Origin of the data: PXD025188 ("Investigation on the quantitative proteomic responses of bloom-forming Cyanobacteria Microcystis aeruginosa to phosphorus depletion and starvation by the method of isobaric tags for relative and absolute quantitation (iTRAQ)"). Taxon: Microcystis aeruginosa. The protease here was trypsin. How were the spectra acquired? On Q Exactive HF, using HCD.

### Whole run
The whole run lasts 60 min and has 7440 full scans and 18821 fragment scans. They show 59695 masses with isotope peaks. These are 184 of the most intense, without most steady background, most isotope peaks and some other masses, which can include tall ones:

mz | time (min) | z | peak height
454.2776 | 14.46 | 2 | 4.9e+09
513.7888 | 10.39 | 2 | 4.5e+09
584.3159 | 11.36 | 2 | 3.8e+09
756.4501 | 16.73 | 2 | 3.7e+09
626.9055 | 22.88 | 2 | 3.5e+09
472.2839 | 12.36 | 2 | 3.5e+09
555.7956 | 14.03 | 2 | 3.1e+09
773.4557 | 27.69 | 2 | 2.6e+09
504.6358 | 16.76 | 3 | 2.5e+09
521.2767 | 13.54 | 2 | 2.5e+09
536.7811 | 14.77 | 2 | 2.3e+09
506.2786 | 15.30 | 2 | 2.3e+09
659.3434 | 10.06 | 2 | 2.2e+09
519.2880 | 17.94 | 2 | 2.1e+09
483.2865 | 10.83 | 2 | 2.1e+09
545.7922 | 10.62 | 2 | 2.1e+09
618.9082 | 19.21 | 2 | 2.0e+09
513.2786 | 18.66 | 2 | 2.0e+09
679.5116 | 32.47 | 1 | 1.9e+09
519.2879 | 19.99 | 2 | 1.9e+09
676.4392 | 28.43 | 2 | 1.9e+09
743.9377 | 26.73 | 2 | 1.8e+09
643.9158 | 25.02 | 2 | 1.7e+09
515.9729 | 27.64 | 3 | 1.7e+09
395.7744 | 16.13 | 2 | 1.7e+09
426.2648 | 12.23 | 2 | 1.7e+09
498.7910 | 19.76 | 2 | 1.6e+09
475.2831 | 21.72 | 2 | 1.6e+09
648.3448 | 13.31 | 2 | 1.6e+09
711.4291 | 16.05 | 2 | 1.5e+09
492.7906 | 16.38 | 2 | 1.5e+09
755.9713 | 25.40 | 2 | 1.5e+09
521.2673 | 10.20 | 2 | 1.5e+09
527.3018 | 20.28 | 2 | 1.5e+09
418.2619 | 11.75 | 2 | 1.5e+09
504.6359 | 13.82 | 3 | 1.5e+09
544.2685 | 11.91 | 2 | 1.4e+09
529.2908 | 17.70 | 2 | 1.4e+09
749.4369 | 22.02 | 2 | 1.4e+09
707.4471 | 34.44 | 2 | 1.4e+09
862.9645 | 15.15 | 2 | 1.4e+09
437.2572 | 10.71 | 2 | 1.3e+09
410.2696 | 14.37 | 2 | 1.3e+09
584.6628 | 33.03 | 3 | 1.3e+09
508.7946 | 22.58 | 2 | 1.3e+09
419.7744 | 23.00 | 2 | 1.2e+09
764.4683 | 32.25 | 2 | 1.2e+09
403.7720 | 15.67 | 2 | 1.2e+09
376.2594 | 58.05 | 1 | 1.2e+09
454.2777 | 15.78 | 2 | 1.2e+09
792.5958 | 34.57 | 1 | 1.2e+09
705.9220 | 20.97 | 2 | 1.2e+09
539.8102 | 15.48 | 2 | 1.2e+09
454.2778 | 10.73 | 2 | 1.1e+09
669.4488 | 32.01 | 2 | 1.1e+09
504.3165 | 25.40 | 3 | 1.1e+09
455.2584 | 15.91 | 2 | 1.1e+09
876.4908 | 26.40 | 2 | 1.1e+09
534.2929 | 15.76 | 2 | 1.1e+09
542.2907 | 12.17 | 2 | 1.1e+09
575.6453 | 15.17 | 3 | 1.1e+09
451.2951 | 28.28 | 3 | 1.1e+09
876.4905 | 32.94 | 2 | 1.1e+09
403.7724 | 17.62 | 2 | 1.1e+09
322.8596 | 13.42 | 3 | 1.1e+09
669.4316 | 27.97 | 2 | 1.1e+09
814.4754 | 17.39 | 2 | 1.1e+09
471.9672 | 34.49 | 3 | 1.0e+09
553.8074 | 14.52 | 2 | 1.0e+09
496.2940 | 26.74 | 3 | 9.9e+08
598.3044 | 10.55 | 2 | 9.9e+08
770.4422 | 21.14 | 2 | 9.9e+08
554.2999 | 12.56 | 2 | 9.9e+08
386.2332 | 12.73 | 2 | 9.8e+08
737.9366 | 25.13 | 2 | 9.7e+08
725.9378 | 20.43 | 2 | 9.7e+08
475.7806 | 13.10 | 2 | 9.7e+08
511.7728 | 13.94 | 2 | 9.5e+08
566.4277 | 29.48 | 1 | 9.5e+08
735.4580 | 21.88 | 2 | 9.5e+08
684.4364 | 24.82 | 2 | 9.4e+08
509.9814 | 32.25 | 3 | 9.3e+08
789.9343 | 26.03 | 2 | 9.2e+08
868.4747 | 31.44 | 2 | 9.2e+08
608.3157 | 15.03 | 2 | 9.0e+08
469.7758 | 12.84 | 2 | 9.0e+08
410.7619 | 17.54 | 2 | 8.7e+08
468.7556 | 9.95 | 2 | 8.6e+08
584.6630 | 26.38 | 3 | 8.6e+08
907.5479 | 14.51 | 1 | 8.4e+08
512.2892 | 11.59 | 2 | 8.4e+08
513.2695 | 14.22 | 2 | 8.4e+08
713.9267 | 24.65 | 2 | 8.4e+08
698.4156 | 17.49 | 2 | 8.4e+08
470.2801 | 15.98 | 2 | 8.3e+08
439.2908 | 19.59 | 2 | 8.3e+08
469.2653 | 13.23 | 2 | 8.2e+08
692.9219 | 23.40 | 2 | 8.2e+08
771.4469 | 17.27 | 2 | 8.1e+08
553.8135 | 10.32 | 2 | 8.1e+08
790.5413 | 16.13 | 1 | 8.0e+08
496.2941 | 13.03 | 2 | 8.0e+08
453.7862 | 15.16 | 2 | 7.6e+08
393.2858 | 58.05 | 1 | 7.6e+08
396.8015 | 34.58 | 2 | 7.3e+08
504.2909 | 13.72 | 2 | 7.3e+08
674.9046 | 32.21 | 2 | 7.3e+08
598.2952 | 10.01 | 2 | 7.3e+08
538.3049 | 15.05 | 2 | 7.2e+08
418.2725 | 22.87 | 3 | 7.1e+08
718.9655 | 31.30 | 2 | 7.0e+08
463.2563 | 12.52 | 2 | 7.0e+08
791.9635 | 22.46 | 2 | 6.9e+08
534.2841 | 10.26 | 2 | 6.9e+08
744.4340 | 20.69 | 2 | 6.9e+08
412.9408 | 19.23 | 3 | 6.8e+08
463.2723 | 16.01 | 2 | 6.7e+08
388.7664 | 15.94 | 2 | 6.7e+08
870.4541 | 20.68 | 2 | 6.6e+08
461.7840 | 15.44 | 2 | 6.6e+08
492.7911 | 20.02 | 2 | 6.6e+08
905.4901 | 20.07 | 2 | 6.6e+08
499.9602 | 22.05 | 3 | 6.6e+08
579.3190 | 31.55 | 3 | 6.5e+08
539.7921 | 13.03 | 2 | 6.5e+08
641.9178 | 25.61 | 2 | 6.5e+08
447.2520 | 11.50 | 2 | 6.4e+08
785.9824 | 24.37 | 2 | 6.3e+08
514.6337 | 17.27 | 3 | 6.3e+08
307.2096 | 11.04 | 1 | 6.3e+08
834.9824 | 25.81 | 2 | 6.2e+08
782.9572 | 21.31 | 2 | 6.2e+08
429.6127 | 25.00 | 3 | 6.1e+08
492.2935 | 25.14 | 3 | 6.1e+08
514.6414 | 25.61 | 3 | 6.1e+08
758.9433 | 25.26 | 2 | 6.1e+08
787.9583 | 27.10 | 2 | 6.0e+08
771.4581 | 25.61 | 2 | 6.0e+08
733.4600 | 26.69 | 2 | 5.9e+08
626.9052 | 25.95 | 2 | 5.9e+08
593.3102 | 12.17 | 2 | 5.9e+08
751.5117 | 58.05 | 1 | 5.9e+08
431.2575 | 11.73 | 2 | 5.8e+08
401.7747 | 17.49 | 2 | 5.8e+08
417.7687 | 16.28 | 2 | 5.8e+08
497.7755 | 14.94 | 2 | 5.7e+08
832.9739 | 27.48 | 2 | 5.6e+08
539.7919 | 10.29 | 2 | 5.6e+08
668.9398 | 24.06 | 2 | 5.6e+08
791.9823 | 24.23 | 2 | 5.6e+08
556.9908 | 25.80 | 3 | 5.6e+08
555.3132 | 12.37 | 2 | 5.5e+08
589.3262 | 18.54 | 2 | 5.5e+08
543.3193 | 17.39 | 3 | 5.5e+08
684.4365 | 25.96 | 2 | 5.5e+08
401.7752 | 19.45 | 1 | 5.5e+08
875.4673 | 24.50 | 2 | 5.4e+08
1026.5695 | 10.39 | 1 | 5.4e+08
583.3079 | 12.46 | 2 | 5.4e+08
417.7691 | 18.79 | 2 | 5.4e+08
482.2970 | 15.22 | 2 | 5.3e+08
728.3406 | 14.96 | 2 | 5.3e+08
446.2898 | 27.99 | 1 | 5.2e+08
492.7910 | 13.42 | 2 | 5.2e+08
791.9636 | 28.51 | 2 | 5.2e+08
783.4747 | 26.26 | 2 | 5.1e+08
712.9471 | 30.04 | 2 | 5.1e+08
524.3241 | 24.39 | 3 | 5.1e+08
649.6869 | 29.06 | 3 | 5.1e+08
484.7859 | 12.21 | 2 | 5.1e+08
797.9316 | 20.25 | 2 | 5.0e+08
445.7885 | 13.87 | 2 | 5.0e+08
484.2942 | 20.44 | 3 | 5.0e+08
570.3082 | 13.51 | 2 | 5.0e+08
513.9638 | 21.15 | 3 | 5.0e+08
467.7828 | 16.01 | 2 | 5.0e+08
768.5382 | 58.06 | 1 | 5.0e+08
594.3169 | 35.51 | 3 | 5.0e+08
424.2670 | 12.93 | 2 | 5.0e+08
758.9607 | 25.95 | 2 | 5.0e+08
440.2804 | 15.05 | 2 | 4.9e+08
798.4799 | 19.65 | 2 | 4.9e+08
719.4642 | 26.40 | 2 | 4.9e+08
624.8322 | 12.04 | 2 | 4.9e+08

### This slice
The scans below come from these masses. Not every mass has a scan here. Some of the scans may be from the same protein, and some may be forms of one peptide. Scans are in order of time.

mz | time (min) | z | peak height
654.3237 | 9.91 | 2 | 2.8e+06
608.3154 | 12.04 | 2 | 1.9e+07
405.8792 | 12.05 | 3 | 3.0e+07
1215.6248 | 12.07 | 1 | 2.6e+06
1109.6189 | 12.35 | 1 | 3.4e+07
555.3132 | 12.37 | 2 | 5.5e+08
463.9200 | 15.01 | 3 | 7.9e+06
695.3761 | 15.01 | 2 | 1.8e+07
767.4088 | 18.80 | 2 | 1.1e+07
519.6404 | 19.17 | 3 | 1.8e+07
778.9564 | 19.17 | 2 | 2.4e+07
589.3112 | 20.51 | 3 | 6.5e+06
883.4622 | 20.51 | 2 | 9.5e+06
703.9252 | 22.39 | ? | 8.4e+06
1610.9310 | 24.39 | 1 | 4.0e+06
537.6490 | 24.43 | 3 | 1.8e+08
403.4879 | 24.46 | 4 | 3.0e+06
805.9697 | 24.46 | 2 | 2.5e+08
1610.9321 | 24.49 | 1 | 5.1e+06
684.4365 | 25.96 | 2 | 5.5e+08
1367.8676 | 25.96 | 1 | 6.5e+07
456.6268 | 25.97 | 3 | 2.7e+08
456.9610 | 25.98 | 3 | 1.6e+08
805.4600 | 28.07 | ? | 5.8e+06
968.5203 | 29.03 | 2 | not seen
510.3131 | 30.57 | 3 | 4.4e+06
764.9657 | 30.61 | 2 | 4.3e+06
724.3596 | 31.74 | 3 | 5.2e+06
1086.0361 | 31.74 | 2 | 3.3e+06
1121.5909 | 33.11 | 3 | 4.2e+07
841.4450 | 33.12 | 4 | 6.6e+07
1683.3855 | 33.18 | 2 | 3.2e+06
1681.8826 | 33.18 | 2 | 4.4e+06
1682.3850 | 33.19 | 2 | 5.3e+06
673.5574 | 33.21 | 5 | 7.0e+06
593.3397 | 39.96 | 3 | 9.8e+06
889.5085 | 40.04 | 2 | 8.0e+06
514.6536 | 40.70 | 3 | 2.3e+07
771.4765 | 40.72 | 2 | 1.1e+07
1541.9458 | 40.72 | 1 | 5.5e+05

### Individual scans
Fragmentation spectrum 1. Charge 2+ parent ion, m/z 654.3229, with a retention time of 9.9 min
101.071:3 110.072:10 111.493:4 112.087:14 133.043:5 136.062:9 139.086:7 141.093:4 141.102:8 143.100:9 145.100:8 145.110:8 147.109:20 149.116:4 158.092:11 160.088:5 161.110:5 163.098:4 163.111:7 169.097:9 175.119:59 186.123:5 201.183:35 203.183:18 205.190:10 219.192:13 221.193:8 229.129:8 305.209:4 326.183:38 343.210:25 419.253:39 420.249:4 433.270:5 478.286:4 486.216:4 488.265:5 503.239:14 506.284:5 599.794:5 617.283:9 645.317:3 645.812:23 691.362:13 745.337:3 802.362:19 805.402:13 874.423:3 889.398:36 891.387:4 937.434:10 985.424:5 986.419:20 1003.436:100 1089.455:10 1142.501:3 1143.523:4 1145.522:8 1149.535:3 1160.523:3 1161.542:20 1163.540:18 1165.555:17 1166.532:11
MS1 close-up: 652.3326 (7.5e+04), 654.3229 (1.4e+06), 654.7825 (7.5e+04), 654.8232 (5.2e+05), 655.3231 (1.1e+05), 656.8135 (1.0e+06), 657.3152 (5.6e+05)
Peptide call: [+304.2054]-NSGQNC[+57.0215]PAR - confident
Annotation:
175.119  y(1)
343.210  y(3)
503.239  y(4)
617.283  y(5)
745.337  y(6)
802.362  y(7)
889.398  y(8)
419.253  b(1)
506.284  b(2)
691.362  b(4)
805.402  b(5)
158.092  y(1)-NH3
229.129  y(2)-NH3
326.183  y(3)-NH3
486.216  y(4)-NH3
478.286  a(2)
645.317  precursor-H2O 2+
645.812  precursor-NH3 2+
101.071  Imm-Q
112.087  Imm-R-NH3
133.043  Imm-C(cam)

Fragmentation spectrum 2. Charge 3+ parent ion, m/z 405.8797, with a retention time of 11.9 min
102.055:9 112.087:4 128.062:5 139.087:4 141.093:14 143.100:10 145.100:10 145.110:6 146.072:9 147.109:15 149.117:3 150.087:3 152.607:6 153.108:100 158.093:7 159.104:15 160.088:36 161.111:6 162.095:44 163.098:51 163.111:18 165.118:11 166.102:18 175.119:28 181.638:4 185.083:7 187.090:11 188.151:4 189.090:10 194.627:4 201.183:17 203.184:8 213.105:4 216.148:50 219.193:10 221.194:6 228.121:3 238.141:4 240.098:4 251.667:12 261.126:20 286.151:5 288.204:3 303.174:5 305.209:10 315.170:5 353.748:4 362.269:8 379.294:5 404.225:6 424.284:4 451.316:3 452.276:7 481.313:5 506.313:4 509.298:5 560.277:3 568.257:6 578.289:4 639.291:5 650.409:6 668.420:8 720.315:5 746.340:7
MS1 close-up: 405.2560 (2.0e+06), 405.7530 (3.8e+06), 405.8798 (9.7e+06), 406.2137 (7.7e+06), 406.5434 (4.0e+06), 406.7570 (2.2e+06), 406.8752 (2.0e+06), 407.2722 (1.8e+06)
Peptide call: [+304.2054]-FGESSTQR - fairly confident
Annotation:
175.119  y(1)
303.174  y(2)
404.225  y(3)
578.289  y(5)
452.276  b(1)
509.298  b(2)
158.093  y(1)-NH3
286.151  y(2)-NH3
560.277  y(5)-H2O
746.340  y(7)-H2O
424.284  a(1)
481.313  a(2)
102.055  Imm-E
112.087  Imm-R-NH3
305.209  cleaved tag

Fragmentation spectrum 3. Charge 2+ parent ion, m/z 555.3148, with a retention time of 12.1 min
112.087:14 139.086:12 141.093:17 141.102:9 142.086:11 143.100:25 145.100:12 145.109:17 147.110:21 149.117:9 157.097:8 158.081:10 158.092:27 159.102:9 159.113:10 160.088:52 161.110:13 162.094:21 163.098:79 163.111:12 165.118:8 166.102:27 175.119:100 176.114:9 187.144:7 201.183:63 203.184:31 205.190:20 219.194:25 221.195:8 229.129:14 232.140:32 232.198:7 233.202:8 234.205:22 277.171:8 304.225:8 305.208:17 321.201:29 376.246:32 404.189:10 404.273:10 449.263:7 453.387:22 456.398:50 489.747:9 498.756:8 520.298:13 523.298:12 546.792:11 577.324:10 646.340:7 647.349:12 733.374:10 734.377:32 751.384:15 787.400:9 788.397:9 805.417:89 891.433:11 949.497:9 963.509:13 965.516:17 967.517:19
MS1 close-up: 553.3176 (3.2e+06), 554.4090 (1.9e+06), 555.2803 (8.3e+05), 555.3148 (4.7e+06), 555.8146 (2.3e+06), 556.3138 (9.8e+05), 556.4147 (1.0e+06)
Peptide call: [+304.2054]-ASGGSSLAR - confident
Annotation:
175.119  y(1)
647.349  y(7)
734.377  y(8)
376.246  b(1)
520.298  b(3)
577.324  b(4)
751.384  b(6)
158.092  y(1)-NH3
229.129  y(2)-NH3
646.340  b(5)-H2O
733.374  b(6)-H2O
546.792  precursor-NH3 2+
112.087  Imm-R-NH3

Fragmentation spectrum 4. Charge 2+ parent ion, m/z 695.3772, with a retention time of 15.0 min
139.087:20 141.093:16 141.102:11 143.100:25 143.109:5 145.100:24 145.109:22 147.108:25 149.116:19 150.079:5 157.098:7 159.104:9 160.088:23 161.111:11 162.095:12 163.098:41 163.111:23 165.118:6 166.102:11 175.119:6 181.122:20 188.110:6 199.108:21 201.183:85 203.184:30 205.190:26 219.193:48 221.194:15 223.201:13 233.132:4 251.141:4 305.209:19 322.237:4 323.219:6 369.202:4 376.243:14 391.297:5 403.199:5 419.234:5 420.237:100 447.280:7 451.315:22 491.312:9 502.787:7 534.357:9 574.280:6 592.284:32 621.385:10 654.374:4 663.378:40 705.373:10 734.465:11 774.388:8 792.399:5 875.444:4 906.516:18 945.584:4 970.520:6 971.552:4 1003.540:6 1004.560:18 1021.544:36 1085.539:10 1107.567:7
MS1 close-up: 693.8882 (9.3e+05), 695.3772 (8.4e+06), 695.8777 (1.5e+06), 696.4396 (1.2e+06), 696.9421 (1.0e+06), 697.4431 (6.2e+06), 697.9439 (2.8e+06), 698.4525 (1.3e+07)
Peptide call: [+304.2054]-N[+0.9840]GDISM[+15.9949]K[+304.2054] - confident
Annotation:
451.315  y(1)
970.520  y(6)
420.237  b(1)
592.284  b(3)
705.373  b(4)
792.399  b(5)
621.385  y(3)-CH4SO
734.465  y(4)-CH4SO
906.516  y(6)-CH4SO
774.388  b(5)-H2O
663.378  precursor-CH4SO 2+
305.209  cleaved tag

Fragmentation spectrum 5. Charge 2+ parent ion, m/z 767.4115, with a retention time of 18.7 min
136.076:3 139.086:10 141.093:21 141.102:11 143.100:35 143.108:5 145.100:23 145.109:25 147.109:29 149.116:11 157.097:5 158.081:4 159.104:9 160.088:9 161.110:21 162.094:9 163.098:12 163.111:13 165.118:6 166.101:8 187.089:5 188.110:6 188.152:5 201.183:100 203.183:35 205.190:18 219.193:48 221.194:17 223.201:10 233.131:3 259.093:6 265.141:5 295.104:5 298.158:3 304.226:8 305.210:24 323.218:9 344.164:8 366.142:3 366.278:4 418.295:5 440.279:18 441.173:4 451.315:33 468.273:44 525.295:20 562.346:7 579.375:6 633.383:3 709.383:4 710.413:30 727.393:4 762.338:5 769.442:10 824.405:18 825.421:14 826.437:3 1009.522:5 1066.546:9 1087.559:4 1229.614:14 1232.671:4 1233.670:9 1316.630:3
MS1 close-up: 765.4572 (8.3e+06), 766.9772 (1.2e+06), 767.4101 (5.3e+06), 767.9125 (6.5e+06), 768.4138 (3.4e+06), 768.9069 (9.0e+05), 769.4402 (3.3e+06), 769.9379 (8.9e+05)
Peptide call: [+304.2054]-YGPSN[+0.9840]MQK[+304.2054] - confident
Annotation:
451.315  y(1)
579.375  y(2)
710.413  y(3)
1009.522  y(6)
1066.546  y(7)
468.273  b(1)
525.295  b(2)
709.383  b(4)
824.405  b(5)
562.346  y(2)-NH3
440.279  a(1)
136.076  Imm-Y
305.210  cleaved tag

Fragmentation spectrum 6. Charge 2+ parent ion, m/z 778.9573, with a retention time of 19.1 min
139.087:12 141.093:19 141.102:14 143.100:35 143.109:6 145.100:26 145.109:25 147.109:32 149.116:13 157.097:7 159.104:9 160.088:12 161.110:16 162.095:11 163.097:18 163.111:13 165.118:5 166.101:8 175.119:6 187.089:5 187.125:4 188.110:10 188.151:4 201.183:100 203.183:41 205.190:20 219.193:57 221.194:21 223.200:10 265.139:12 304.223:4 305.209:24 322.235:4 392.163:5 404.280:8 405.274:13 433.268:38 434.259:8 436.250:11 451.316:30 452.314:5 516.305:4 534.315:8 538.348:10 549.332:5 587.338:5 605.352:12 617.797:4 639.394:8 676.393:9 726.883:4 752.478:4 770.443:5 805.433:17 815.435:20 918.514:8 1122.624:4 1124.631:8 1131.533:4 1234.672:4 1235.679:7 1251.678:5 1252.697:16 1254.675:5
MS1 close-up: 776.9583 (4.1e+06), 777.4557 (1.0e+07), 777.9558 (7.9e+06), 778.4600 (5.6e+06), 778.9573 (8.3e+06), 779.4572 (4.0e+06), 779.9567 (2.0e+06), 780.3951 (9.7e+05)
Peptide call: [+304.2054]-QTAAELTSK[+304.2054] - confident
Annotation:
451.316  y(1)
538.348  y(2)
639.394  y(3)
752.478  y(4)
1124.631  y(8)
433.268  b(1)
534.315  b(2)
605.352  b(3)
676.393  b(4)
805.433  b(5)
918.514  b(6)
516.305  b(2)-H2O
587.338  b(3)-H2O
405.274  a(1)
770.443  precursor-NH3 2+
305.209  cleaved tag

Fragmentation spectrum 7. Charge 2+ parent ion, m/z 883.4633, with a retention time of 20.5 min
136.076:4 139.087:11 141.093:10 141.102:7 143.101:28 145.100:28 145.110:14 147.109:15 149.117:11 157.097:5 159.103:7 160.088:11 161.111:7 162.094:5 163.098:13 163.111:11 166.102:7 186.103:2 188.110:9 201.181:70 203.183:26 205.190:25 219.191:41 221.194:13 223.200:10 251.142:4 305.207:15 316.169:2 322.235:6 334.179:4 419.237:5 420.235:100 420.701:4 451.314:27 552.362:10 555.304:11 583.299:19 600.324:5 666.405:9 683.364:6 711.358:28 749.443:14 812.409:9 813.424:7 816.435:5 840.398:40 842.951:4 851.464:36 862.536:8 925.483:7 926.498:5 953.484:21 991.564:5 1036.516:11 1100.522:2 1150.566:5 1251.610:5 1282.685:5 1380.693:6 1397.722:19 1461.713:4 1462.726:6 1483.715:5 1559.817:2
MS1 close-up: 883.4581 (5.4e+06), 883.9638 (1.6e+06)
Peptide call: [+304.2054]-DYQELM[+15.9949]NTK[+304.2054] - confident
Annotation:
451.314  y(1)
552.362  y(2)
666.405  y(3)
420.235  b(1)
583.299  b(2)
711.358  b(3)
840.398  b(4)
953.484  b(5)
1100.522  b(6)
749.443  y(4)-CH4SO
991.564  y(6)-CH4SO
1282.685  y(8)-CH4SO
1036.516  b(6)-CH4SO
1150.566  b(7)-CH4SO
1251.610  b(8)-CH4SO
555.304  a(2)
683.364  a(3)
812.409  a(4)
925.483  a(5)
851.464  precursor-CH4SO 2+
136.076  Imm-Y

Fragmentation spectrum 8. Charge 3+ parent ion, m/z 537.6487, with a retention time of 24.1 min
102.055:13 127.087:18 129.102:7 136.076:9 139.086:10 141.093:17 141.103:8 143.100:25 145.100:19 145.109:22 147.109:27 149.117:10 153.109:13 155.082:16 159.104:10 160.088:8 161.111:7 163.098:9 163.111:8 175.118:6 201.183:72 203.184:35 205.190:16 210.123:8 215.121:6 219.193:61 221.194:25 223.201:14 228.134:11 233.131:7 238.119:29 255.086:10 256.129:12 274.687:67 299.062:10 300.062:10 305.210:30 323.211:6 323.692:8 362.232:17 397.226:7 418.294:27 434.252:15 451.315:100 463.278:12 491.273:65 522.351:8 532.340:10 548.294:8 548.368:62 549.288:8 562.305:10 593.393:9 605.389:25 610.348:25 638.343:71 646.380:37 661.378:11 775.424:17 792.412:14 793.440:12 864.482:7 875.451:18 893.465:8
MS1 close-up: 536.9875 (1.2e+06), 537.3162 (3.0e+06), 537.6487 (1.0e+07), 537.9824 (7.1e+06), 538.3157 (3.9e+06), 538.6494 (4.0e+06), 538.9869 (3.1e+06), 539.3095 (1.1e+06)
Peptide call: [+304.2054]-GEFPGTLGPK[+304.2054] - confident
Annotation:
451.315  y(1)
548.368  y(2)
274.687  y(2) 2+
605.389  y(3)
362.232  b(1)
491.273  b(2)
638.343  b(3)
792.412  b(5)
893.465  b(6)
875.451  b(6)-H2O
463.278  a(2)
610.348  a(3)
238.119  int. PGT-H2O
256.129  int. PGT
102.055  Imm-E
305.210  cleaved tag

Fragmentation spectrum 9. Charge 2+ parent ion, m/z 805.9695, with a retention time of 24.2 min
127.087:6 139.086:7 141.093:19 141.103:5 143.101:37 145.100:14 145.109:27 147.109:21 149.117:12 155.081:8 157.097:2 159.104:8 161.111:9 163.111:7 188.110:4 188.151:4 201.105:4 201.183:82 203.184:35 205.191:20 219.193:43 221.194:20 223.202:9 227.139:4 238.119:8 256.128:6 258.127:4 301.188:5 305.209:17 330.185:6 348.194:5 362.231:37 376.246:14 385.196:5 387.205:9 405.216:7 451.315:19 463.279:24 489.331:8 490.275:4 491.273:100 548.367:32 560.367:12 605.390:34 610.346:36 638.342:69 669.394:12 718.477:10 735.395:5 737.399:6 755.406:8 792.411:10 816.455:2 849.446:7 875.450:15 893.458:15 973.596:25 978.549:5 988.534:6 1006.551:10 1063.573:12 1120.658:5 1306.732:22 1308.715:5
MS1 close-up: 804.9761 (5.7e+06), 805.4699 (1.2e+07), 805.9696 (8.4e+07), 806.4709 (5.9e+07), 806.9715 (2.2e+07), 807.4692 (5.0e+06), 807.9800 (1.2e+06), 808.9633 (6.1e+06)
Same neutral mass as scan 8, in a different charge state and at about the same time. Recurring here: that scan's b(1), b(2), b(3), b(5), b(6), y(1), y(2) and y(3).
Peptide call: [+304.2054]-GEFPGTLGPK[+304.2054] - confident
Annotation:
451.315  y(1)
548.367  y(2)
605.390  y(3)
718.477  y(4)
973.596  y(7)
1120.658  y(8)
362.231  b(1)
491.273  b(2)
638.342  b(3)
735.395  b(4)
792.411  b(5)
893.458  b(6)
1006.551  b(7)
1063.573  b(8)
875.450  b(6)-H2O
988.534  b(7)-H2O
463.279  a(2)
610.346  a(3)
978.549  a(7)
127.087  int. PG-CO
155.081  int. PG
238.119  int. PGT-H2O
256.128  int. PGT
305.209  cleaved tag

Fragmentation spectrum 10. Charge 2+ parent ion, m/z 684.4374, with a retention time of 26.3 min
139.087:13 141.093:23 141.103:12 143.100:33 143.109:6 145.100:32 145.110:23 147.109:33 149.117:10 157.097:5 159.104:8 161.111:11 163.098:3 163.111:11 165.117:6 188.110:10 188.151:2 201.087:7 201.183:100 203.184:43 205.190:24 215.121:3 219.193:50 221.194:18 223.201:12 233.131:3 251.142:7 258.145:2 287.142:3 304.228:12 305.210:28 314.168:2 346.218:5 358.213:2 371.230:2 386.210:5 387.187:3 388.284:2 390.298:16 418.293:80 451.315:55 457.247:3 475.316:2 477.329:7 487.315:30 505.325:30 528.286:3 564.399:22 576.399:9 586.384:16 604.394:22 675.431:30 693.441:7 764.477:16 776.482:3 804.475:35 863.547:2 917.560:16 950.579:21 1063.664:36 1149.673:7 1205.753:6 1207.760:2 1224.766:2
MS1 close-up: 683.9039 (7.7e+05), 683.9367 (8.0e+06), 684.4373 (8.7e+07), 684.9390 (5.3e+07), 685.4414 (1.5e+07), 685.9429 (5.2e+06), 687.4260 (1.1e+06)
Peptide call: [+304.2054]-LSVAEIK[+304.2054] - confident
Annotation:
451.315  y(1)
564.399  y(2)
693.441  y(3)
764.477  y(4)
863.547  y(5)
950.579  y(6)
418.293  b(1)
505.325  b(2)
604.394  b(3)
675.431  b(4)
804.475  b(5)
917.560  b(6)
487.315  b(2)-H2O
586.384  b(3)-H2O
390.298  a(1)
477.329  a(2)
576.399  a(3)
776.482  a(5)
258.145  int. SVA
314.168  int. AEI
387.187  int. SVAE
305.210  cleaved tag

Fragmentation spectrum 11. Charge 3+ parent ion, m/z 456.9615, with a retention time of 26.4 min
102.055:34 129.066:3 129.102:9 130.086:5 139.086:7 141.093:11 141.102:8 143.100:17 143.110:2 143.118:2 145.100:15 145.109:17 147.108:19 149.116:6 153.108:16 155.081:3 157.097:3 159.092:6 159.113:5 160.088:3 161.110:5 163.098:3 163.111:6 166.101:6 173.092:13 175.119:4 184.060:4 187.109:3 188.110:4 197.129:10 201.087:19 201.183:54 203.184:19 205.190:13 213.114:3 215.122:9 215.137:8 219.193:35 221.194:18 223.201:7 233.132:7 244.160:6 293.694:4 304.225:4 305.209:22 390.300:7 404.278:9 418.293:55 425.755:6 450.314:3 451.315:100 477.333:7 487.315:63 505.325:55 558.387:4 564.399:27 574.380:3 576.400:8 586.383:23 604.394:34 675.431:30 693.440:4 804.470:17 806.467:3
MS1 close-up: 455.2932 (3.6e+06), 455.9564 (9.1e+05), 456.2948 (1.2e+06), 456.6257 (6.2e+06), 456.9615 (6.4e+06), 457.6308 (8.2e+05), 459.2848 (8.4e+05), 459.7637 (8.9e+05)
Peptide call: [+304.2054]-LSVAEIK[+304.2054] picked at isotope +1 - confident
Annotation:
451.315  y(1)
564.399  y(2)
693.440  y(3)
418.293  b(1)
505.325  b(2)
604.394  b(3)
675.431  b(4)
804.470  b(5)
487.315  b(2)-H2O
586.383  b(3)-H2O
390.300  a(1)
477.333  a(2)
576.400  a(3)
173.092  int. AE-CO
201.087  int. AE
102.055  Imm-E
305.209  cleaved tag

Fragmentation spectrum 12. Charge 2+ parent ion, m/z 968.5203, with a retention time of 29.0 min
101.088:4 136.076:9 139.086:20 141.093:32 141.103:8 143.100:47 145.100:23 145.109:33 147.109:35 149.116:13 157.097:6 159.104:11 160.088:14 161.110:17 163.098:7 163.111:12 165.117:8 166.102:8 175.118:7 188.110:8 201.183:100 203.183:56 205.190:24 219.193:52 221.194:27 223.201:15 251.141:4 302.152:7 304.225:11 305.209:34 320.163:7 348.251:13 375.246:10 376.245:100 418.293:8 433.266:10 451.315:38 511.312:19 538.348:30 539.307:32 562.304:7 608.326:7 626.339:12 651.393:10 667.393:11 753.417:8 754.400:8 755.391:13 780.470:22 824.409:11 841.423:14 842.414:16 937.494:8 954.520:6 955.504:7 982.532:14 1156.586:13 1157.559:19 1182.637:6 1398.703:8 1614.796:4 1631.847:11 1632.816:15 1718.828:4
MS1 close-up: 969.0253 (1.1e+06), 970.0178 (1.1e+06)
Peptide call: [+304.2054]-AYSQSISDLESK[+304.2054] - confident
Annotation:
451.315  y(1)
538.348  y(2)
667.393  y(3)
780.470  y(4)
982.532  y(6)
1182.637  y(8)
376.245  b(1)
539.307  b(2)
626.339  b(3)
754.400  b(4)
841.423  b(5)
954.520  b(6)
1156.586  b(8)
1398.703  b(10)
608.326  b(3)-H2O
824.409  b(5)-NH3
937.494  b(6)-NH3
348.251  a(1)
511.312  a(2)
136.076  Imm-Y
305.209  cleaved tag

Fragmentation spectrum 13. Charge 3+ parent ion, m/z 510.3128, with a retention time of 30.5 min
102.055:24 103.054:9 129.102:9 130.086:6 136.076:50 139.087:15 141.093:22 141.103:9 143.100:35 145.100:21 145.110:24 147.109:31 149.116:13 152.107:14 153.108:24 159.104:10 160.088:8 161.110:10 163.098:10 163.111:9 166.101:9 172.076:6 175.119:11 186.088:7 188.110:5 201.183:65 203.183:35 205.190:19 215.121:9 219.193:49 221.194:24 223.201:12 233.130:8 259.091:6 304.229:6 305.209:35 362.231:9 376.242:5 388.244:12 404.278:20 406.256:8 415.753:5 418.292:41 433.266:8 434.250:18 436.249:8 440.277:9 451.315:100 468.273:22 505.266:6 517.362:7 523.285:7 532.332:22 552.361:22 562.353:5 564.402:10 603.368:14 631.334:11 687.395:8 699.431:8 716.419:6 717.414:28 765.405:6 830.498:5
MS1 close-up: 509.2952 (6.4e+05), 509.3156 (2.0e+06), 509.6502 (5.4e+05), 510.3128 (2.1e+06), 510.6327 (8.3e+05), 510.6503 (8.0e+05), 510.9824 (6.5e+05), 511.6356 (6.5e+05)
Peptide call: [+304.2054]-LNANLFTK[+304.2054] - confident
Annotation:
451.315  y(1)
552.361  y(2)
699.431  y(3)
418.292  b(1)
532.332  b(2)
603.368  b(3)
717.414  b(4)
830.498  b(5)
305.209  cleaved tag

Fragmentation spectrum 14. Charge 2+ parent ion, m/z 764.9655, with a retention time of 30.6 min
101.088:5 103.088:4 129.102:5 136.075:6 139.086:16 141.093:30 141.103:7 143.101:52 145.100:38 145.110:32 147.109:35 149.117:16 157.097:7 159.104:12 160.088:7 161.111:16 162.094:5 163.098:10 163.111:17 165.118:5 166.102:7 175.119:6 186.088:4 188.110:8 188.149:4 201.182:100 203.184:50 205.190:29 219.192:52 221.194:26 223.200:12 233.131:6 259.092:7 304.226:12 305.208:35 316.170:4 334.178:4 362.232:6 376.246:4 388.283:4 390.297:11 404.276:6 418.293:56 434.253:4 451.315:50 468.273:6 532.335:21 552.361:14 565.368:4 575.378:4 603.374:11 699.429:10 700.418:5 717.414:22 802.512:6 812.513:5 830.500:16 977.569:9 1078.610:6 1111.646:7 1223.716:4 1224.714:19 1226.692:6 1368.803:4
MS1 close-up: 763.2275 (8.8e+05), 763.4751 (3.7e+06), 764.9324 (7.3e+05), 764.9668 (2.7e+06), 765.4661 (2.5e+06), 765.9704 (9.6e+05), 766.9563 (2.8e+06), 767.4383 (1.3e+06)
Same neutral mass as scan 13, at another charge and at about the same time. Shared peaks include that scan's b(1), b(2), b(3), b(4), b(5), y(1), y(2) and y(3).
Peptide call: [+304.2054]-LNANLFTK[+304.2054] - confident
Annotation:
451.315  y(1)
552.361  y(2)
699.429  y(3)
812.513  y(4)
1111.646  y(7)
418.293  b(1)
532.335  b(2)
603.374  b(3)
717.414  b(4)
830.500  b(5)
977.569  b(6)
1078.610  b(7)
390.297  a(1)
575.378  a(3)
305.208  cleaved tag

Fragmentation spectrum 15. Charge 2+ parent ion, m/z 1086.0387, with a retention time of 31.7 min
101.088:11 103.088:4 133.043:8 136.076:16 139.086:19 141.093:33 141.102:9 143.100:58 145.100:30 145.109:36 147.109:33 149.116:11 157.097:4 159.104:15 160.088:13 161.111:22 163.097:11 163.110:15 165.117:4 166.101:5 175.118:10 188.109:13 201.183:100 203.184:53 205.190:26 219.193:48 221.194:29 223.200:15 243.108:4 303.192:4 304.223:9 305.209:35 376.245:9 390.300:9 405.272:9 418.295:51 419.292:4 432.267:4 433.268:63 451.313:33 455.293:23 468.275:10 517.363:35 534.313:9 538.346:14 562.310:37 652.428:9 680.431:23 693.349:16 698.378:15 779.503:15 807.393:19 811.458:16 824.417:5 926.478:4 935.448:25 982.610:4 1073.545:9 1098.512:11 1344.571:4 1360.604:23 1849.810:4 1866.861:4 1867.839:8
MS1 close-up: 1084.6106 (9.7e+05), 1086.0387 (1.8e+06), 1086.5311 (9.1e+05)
Peptide call: [+304.2054]-QEMNQYFDLC[+57.0215]SK[+304.2054] - confident
Annotation:
451.313  y(1)
538.346  y(2)
698.378  y(3)
811.458  y(4)
926.478  y(5)
1073.545  y(6)
433.268  b(1)
562.310  b(2)
693.349  b(3)
807.393  b(4)
935.448  b(5)
1098.512  b(6)
1360.604  b(8)
405.272  a(1)
534.313  a(2)
133.043  Imm-C(cam)
136.076  Imm-Y
305.209  cleaved tag

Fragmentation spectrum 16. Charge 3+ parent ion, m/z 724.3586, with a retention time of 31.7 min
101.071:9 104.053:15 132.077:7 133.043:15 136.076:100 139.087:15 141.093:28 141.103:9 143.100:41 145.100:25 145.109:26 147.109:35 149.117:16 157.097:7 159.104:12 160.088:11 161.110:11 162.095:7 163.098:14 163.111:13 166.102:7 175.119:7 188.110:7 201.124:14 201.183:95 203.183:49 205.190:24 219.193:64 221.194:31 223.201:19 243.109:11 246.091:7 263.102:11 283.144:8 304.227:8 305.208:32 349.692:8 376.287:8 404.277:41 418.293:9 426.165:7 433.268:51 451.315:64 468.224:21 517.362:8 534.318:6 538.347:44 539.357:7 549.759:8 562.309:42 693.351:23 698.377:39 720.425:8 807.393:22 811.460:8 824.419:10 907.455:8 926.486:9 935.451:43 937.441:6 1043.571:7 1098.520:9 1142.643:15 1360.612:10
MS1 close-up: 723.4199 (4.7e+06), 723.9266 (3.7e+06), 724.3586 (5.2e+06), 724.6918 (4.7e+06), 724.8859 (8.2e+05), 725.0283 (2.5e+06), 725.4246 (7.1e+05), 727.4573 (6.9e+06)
The same neutral mass as scan 15, in a different charge state and at about the same time. The peaks in common include that scan's b(5), b(6), b(8), y(1), y(2), y(3), y(4) and y(5).
Peptide call: [+304.2054]-QEMNQYFDLC[+57.0215]SK[+304.2054] - confident
Annotation:
451.315  y(1)
538.347  y(2)
698.377  y(3)
349.692  y(3) 2+
811.460  y(4)
926.486  y(5)
433.268  b(1)
562.309  b(2)
693.351  b(3)
807.393  b(4)
935.451  b(5)
1098.520  b(6)
1360.612  b(8)
534.318  a(2)
907.455  a(5)
426.165  int. YFD
101.071  Imm-Q
104.053  Imm-M
133.043  Imm-C(cam)
136.076  Imm-Y
305.208  cleaved tag

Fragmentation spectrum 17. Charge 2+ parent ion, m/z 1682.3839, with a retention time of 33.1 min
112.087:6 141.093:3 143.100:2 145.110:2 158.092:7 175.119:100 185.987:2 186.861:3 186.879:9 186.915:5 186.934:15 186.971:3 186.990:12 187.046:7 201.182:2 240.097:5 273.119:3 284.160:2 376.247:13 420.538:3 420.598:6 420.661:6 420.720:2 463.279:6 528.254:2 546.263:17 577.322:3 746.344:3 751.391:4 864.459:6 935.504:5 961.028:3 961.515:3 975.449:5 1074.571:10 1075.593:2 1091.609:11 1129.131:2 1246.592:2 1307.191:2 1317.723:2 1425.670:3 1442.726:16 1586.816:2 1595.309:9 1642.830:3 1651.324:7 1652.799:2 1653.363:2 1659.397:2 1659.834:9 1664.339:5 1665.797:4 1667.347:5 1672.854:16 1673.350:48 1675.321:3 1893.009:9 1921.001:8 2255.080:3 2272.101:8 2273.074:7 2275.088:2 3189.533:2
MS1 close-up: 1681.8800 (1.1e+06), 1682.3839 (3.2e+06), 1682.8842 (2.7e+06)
Against scan 3, the neutral mass is about 2254.14 Da heavier. Recurring here: scan 3's b(1), b(4), b(6) and y(1).
Peptide call: [+304.2054]-ASGGSSLARPQ[+0.9840]LYQTVPVSAITQAEQQDR - tentative / [+304.2054]-ASGGSSLARPQLYQTVPVSAITQAEQQDR picked at isotope +1 - doubtful / [+304.2054]-ASGGSSLARPQLYQ[+0.9840]TVPVSAITQAEQQDR - doubtful
Annotation (top candidate):
175.119  y(1)
546.263  y(4)
746.344  y(6)
975.449  y(8)
1246.592  y(11)
1442.726  y(13)
1642.830  y(15)
1307.191  y(23) 2+
376.247  b(1)
463.279  b(2)
577.322  b(4)
751.391  b(6)
864.459  b(7)
935.504  b(8)
1091.609  b(9)
1317.723  b(11)
961.515  b(16) 2+
1595.309  b(28) 2+
158.092  y(1)-NH3
273.119  y(2)-NH3
528.254  y(4)-H2O
1425.670  y(13)-NH3
1074.571  b(9)-NH3
1586.816  b(28)-NH3 2+
1673.350  precursor-H2O 2+
284.160  int. PVS
112.087  Imm-R-NH3

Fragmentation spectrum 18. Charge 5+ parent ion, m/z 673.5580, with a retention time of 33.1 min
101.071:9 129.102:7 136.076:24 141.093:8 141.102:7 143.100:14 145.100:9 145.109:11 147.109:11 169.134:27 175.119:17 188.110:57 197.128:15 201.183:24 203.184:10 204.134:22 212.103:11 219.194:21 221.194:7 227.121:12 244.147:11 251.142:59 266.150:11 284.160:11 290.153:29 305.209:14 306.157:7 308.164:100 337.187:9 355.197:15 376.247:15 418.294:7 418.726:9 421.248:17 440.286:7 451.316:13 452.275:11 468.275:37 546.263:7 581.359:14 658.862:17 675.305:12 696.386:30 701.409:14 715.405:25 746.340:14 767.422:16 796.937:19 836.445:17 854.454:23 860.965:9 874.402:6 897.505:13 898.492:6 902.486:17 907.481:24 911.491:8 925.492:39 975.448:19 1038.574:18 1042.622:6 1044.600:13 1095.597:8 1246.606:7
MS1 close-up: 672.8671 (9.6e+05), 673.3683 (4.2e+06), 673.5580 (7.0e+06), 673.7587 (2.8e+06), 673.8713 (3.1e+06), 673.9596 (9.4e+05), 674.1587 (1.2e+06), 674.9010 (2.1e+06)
Peptide call: [+304.2054]-ASGGSSLARPQLYQTVPVSAITQAEQQDR picked at isotope +1 - fairly confident
Annotation:
175.119  y(1)
546.263  y(4)
675.305  y(5)
746.340  y(6)
874.402  y(7)
975.448  y(8)
1246.606  y(11)
376.247  b(1)
658.862  b(11) 2+
715.405  b(12) 2+
796.937  b(13) 2+
860.965  b(14) 2+
911.491  b(15) 2+
902.486  b(15)-H2O 2+
101.071  Imm-Q
136.076  Imm-Y

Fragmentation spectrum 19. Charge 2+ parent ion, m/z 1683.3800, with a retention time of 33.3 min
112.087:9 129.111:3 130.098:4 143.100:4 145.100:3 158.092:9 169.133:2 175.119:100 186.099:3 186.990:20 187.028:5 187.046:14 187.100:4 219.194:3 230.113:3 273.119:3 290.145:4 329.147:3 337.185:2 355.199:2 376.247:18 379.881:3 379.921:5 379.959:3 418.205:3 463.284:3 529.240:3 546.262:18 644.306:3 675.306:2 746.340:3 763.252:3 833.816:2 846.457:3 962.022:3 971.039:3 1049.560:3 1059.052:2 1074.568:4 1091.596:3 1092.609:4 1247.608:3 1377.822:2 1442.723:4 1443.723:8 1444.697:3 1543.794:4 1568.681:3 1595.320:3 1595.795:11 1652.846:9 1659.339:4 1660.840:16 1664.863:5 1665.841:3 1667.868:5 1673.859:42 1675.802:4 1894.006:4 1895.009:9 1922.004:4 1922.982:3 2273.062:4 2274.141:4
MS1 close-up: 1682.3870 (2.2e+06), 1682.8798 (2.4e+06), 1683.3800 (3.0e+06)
Peptide call: [+304.2054]-ASGGSSLARPQ[+0.9840]LYQTVPVSAITQAEQQDR picked at isotope +2 - tentative / [+304.2054]-ASGGSSLARPQLYQ[+0.9840]TVPVSAITQAEQQDR picked at isotope +2 - tentative / [+304.2054]-ASGGSSLARPQLYQTVPVSAITQAEQQDR picked at isotope +3 - doubtful
Annotation (top candidate):
175.119  y(1)
290.145  y(2)
418.205  y(3)
546.262  y(4)
675.306  y(5)
746.340  y(6)
1442.723  y(13)
376.247  b(1)
463.284  b(2)
1091.596  b(9)
1922.004  b(16)
1595.320  b(28) 2+
158.092  y(1)-NH3
273.119  y(2)-NH3
529.240  y(4)-NH3
846.457  b(7)-H2O
1074.568  b(9)-NH3
1673.859  precursor-NH3 2+
230.113  int. QT
329.147  int. QAE
355.199  int. PVSA
112.087  Imm-R-NH3
1443.723  y(13) iso1

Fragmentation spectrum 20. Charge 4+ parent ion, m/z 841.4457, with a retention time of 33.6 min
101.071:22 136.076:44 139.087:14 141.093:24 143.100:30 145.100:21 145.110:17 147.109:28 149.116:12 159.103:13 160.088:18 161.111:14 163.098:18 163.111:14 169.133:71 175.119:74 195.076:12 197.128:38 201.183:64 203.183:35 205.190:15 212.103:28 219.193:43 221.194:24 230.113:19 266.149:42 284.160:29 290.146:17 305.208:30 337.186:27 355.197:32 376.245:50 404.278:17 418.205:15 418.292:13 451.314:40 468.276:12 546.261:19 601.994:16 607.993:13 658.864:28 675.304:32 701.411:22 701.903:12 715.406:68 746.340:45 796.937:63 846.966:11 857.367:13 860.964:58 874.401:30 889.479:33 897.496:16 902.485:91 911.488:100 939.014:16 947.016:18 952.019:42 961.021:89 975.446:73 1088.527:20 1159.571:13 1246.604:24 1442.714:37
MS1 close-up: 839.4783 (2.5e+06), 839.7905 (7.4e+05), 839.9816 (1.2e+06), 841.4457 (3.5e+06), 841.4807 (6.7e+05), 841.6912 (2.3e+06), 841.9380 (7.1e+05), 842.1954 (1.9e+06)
Peptide call: [+304.2054]-ASGGSSLARPQLYQTVPVSAITQAEQQDR - confident
Annotation:
175.119  y(1)
290.146  y(2)
418.205  y(3)
546.261  y(4)
675.304  y(5)
746.340  y(6)
874.401  y(7)
975.446  y(8)
1088.527  y(9)
1159.571  y(10)
1246.604  y(11)
1442.714  y(13)
376.245  b(1)
658.864  b(11) 2+
715.406  b(12) 2+
796.937  b(13) 2+
860.964  b(14) 2+
911.488  b(15) 2+
961.021  b(16) 2+
857.367  y(7)-NH3
902.485  b(15)-H2O 2+
952.019  b(16)-H2O 2+
169.133  int. VP-CO
197.128  int. VP
212.103  int. QT-H2O
230.113  int. QT
266.149  int. PVS-H2O
284.160  int. PVS
355.197  int. PVSA
101.071  Imm-Q
136.076  Imm-Y

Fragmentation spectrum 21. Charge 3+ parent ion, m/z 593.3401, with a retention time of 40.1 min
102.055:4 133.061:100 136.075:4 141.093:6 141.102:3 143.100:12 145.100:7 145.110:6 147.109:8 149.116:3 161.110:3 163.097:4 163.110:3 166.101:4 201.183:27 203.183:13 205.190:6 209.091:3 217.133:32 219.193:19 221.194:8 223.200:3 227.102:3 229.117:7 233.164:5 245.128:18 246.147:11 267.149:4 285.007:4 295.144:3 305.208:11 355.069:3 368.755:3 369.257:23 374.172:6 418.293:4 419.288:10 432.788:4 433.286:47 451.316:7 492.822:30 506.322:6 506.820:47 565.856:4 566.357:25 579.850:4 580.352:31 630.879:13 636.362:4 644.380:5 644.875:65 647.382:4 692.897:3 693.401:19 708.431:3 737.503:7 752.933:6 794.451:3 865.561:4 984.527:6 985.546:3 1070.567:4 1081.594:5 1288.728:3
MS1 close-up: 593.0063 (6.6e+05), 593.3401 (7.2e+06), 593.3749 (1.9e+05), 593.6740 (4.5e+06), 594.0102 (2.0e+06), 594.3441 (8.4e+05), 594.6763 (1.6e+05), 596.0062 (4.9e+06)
Peptide call: [+304.2054]-K[+304.2054]QFFEPFIN - confident
Annotation:
133.061  y(1)
246.147  y(2)
737.503  b(1)
369.257  b(1) 2+
865.561  b(2)
433.286  b(2) 2+
506.820  b(3) 2+
580.352  b(4) 2+
1288.728  b(5)
644.875  b(5) 2+
693.401  b(6) 2+
229.117  y(2)-NH3
636.362  b(5)-NH3 2+
209.091  int. EP-H2O
217.133  int. PF-CO
227.102  int. EP
245.128  int. PF
267.149  int. FF-CO
295.144  int. FF
102.055  Imm-E
305.208  cleaved tag

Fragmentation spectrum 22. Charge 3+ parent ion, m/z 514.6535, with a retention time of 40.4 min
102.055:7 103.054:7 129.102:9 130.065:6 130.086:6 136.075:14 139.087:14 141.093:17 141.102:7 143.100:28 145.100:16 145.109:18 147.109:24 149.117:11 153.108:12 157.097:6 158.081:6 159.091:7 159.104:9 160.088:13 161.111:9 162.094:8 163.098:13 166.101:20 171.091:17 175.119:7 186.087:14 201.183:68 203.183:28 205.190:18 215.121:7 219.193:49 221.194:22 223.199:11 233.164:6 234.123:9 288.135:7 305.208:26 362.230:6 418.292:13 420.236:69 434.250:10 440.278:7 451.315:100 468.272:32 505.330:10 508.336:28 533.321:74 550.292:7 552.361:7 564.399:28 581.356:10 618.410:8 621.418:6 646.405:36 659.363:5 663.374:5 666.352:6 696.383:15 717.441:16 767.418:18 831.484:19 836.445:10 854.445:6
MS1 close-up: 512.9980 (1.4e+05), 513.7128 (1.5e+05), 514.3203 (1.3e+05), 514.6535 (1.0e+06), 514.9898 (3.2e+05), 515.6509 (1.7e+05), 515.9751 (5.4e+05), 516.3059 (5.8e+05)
Peptide call: [+304.2054]-DLIANFLK[+304.2054] - confident
Annotation:
451.315  y(1)
564.399  y(2)
420.236  b(1)
533.321  b(2)
646.405  b(3)
717.441  b(4)
831.484  b(5)
505.330  a(2)
618.410  a(3)

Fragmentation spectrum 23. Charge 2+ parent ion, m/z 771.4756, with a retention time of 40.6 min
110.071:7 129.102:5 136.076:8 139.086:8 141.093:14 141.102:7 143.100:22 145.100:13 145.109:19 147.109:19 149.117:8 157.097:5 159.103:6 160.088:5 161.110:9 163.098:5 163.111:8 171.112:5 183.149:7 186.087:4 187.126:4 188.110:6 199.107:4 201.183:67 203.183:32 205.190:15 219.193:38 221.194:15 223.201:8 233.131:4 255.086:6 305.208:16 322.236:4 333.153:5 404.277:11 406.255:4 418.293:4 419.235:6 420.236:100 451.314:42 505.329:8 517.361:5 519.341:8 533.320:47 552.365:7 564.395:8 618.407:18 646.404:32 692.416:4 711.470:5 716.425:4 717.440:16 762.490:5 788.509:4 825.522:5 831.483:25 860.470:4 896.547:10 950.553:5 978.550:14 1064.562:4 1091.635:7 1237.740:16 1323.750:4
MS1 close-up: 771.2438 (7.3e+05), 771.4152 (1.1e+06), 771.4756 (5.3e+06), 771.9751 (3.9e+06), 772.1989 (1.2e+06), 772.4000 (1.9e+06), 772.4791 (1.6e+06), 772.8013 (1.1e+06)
The same neutral mass as scan 22, at another charge and at about the same time. The peaks in common include scan 22's b(1), b(2), b(3), b(4), b(5), y(1) and y(2).
Peptide call: [+304.2054]-DLIANFLK[+304.2054] - confident
Annotation:
451.314  y(1)
564.395  y(2)
711.470  y(3)
896.547  y(5)
420.236  b(1)
533.320  b(2)
646.404  b(3)
717.440  b(4)
831.483  b(5)
978.550  b(6)
1091.635  b(7)
505.329  a(2)
618.407  a(3)
950.553  a(6)
333.153  int. ANF
305.208  cleaved tag

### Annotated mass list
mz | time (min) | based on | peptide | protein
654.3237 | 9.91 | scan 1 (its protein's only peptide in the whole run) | [+304.2054]-NSGQNC[+57.0215]PAR | minC (rests on one peptide)
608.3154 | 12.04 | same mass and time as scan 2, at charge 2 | [+304.2054]-FGESSTQR | apcE
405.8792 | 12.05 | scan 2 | [+304.2054]-FGESSTQR | apcE
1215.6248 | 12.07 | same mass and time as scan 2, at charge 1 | [+304.2054]-FGESSTQR | apcE
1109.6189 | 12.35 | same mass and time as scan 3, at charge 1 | [+304.2054]-ASGGSSLAR | apcE
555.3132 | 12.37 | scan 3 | [+304.2054]-ASGGSSLAR | apcE
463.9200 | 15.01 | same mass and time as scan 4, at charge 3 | [+304.2054]-N[+0.9840]GDISM[+15.9949]K[+304.2054] | apcE
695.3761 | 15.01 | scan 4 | [+304.2054]-N[+0.9840]GDISM[+15.9949]K[+304.2054] | apcE
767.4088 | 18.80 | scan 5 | [+304.2054]-YGPSN[+0.9840]MQK[+304.2054] | apcE
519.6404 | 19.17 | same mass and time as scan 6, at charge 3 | [+304.2054]-QTAAELTSK[+304.2054] | RNA helicase (B0JJS6)
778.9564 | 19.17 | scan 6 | [+304.2054]-QTAAELTSK[+304.2054] | RNA helicase (B0JJS6)
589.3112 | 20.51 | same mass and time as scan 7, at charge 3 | [+304.2054]-DYQELM[+15.9949]NTK[+304.2054] | KRT1 of Homo sapiens (or a close relative), a contaminant
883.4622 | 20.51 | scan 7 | [+304.2054]-DYQELM[+15.9949]NTK[+304.2054] | KRT1 of Homo sapiens (or a close relative), a contaminant
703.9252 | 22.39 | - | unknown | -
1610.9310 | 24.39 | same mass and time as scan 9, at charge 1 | [+304.2054]-GEFPGTLGPK[+304.2054] | apcE
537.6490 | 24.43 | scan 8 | [+304.2054]-GEFPGTLGPK[+304.2054] | apcE
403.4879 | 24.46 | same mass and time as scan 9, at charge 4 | [+304.2054]-GEFPGTLGPK[+304.2054] | apcE
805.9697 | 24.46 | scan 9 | [+304.2054]-GEFPGTLGPK[+304.2054] | apcE
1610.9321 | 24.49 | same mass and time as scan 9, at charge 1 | [+304.2054]-GEFPGTLGPK[+304.2054] | apcE
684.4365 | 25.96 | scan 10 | [+304.2054]-LSVAEIK[+304.2054] | apcE
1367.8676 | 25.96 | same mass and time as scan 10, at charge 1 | [+304.2054]-LSVAEIK[+304.2054] | apcE
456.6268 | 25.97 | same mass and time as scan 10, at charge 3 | [+304.2054]-LSVAEIK[+304.2054] | apcE
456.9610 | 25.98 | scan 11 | [+304.2054]-LSVAEIK[+304.2054] picked at isotope +1 | apcE
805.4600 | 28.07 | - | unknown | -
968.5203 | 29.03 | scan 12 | [+304.2054]-AYSQSISDLESK[+304.2054] | apcE
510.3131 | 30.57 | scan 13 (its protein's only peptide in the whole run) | [+304.2054]-LNANLFTK[+304.2054] | pstA (rests on one peptide)
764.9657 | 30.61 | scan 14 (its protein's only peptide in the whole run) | [+304.2054]-LNANLFTK[+304.2054] | pstA (rests on one peptide)
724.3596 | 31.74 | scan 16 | [+304.2054]-QEMNQYFDLC[+57.0215]SK[+304.2054] | apcE
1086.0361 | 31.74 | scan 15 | [+304.2054]-QEMNQYFDLC[+57.0215]SK[+304.2054] | apcE
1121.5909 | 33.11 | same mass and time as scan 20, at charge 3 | [+304.2054]-ASGGSSLARPQLYQTVPVSAITQAEQQDR | apcE
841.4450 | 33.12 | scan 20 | [+304.2054]-ASGGSSLARPQLYQTVPVSAITQAEQQDR | apcE
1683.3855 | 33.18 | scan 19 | [+304.2054]-ASGGSSLARPQ[+0.9840]LYQTVPVSAITQAEQQDR picked at isotope +2 (uncertain) | apcE
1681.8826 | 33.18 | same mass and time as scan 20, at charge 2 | [+304.2054]-ASGGSSLARPQLYQTVPVSAITQAEQQDR | apcE
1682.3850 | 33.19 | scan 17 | [+304.2054]-ASGGSSLARPQ[+0.9840]LYQTVPVSAITQAEQQDR (uncertain) | apcE
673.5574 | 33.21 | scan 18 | [+304.2054]-ASGGSSLARPQLYQTVPVSAITQAEQQDR picked at isotope +1 | apcE
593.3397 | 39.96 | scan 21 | [+304.2054]-K[+304.2054]QFFEPFIN | apcE
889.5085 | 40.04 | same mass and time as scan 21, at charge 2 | [+304.2054]-K[+304.2054]QFFEPFIN | apcE
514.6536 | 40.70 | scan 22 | [+304.2054]-DLIANFLK[+304.2054] | RNA helicase (B0JJS6)
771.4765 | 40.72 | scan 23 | [+304.2054]-DLIANFLK[+304.2054] | RNA helicase (B0JJS6)
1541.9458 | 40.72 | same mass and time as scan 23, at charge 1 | [+304.2054]-DLIANFLK[+304.2054] | RNA helicase (B0JJS6)

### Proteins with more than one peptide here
- Scans 2, 3, 4, 5, 8, 9, 10, 11, 12, 15, 16, 17, 18, 19, 20 and 21: 10 peptides of Phycobiliprotein ApcE (apcE, B0JW16). These scans cover residues 5-33, 152-159, 305-316, 319-325, 339-347, 510-519, 538-545, 565-571 and 622-633 of its 901 residues.
- Scans 6, 22 and 23: 2 peptides of RNA helicase (MAE_28960, B0JJS6). These scans cover residues 192-199 and 253-261 of its 479 residues.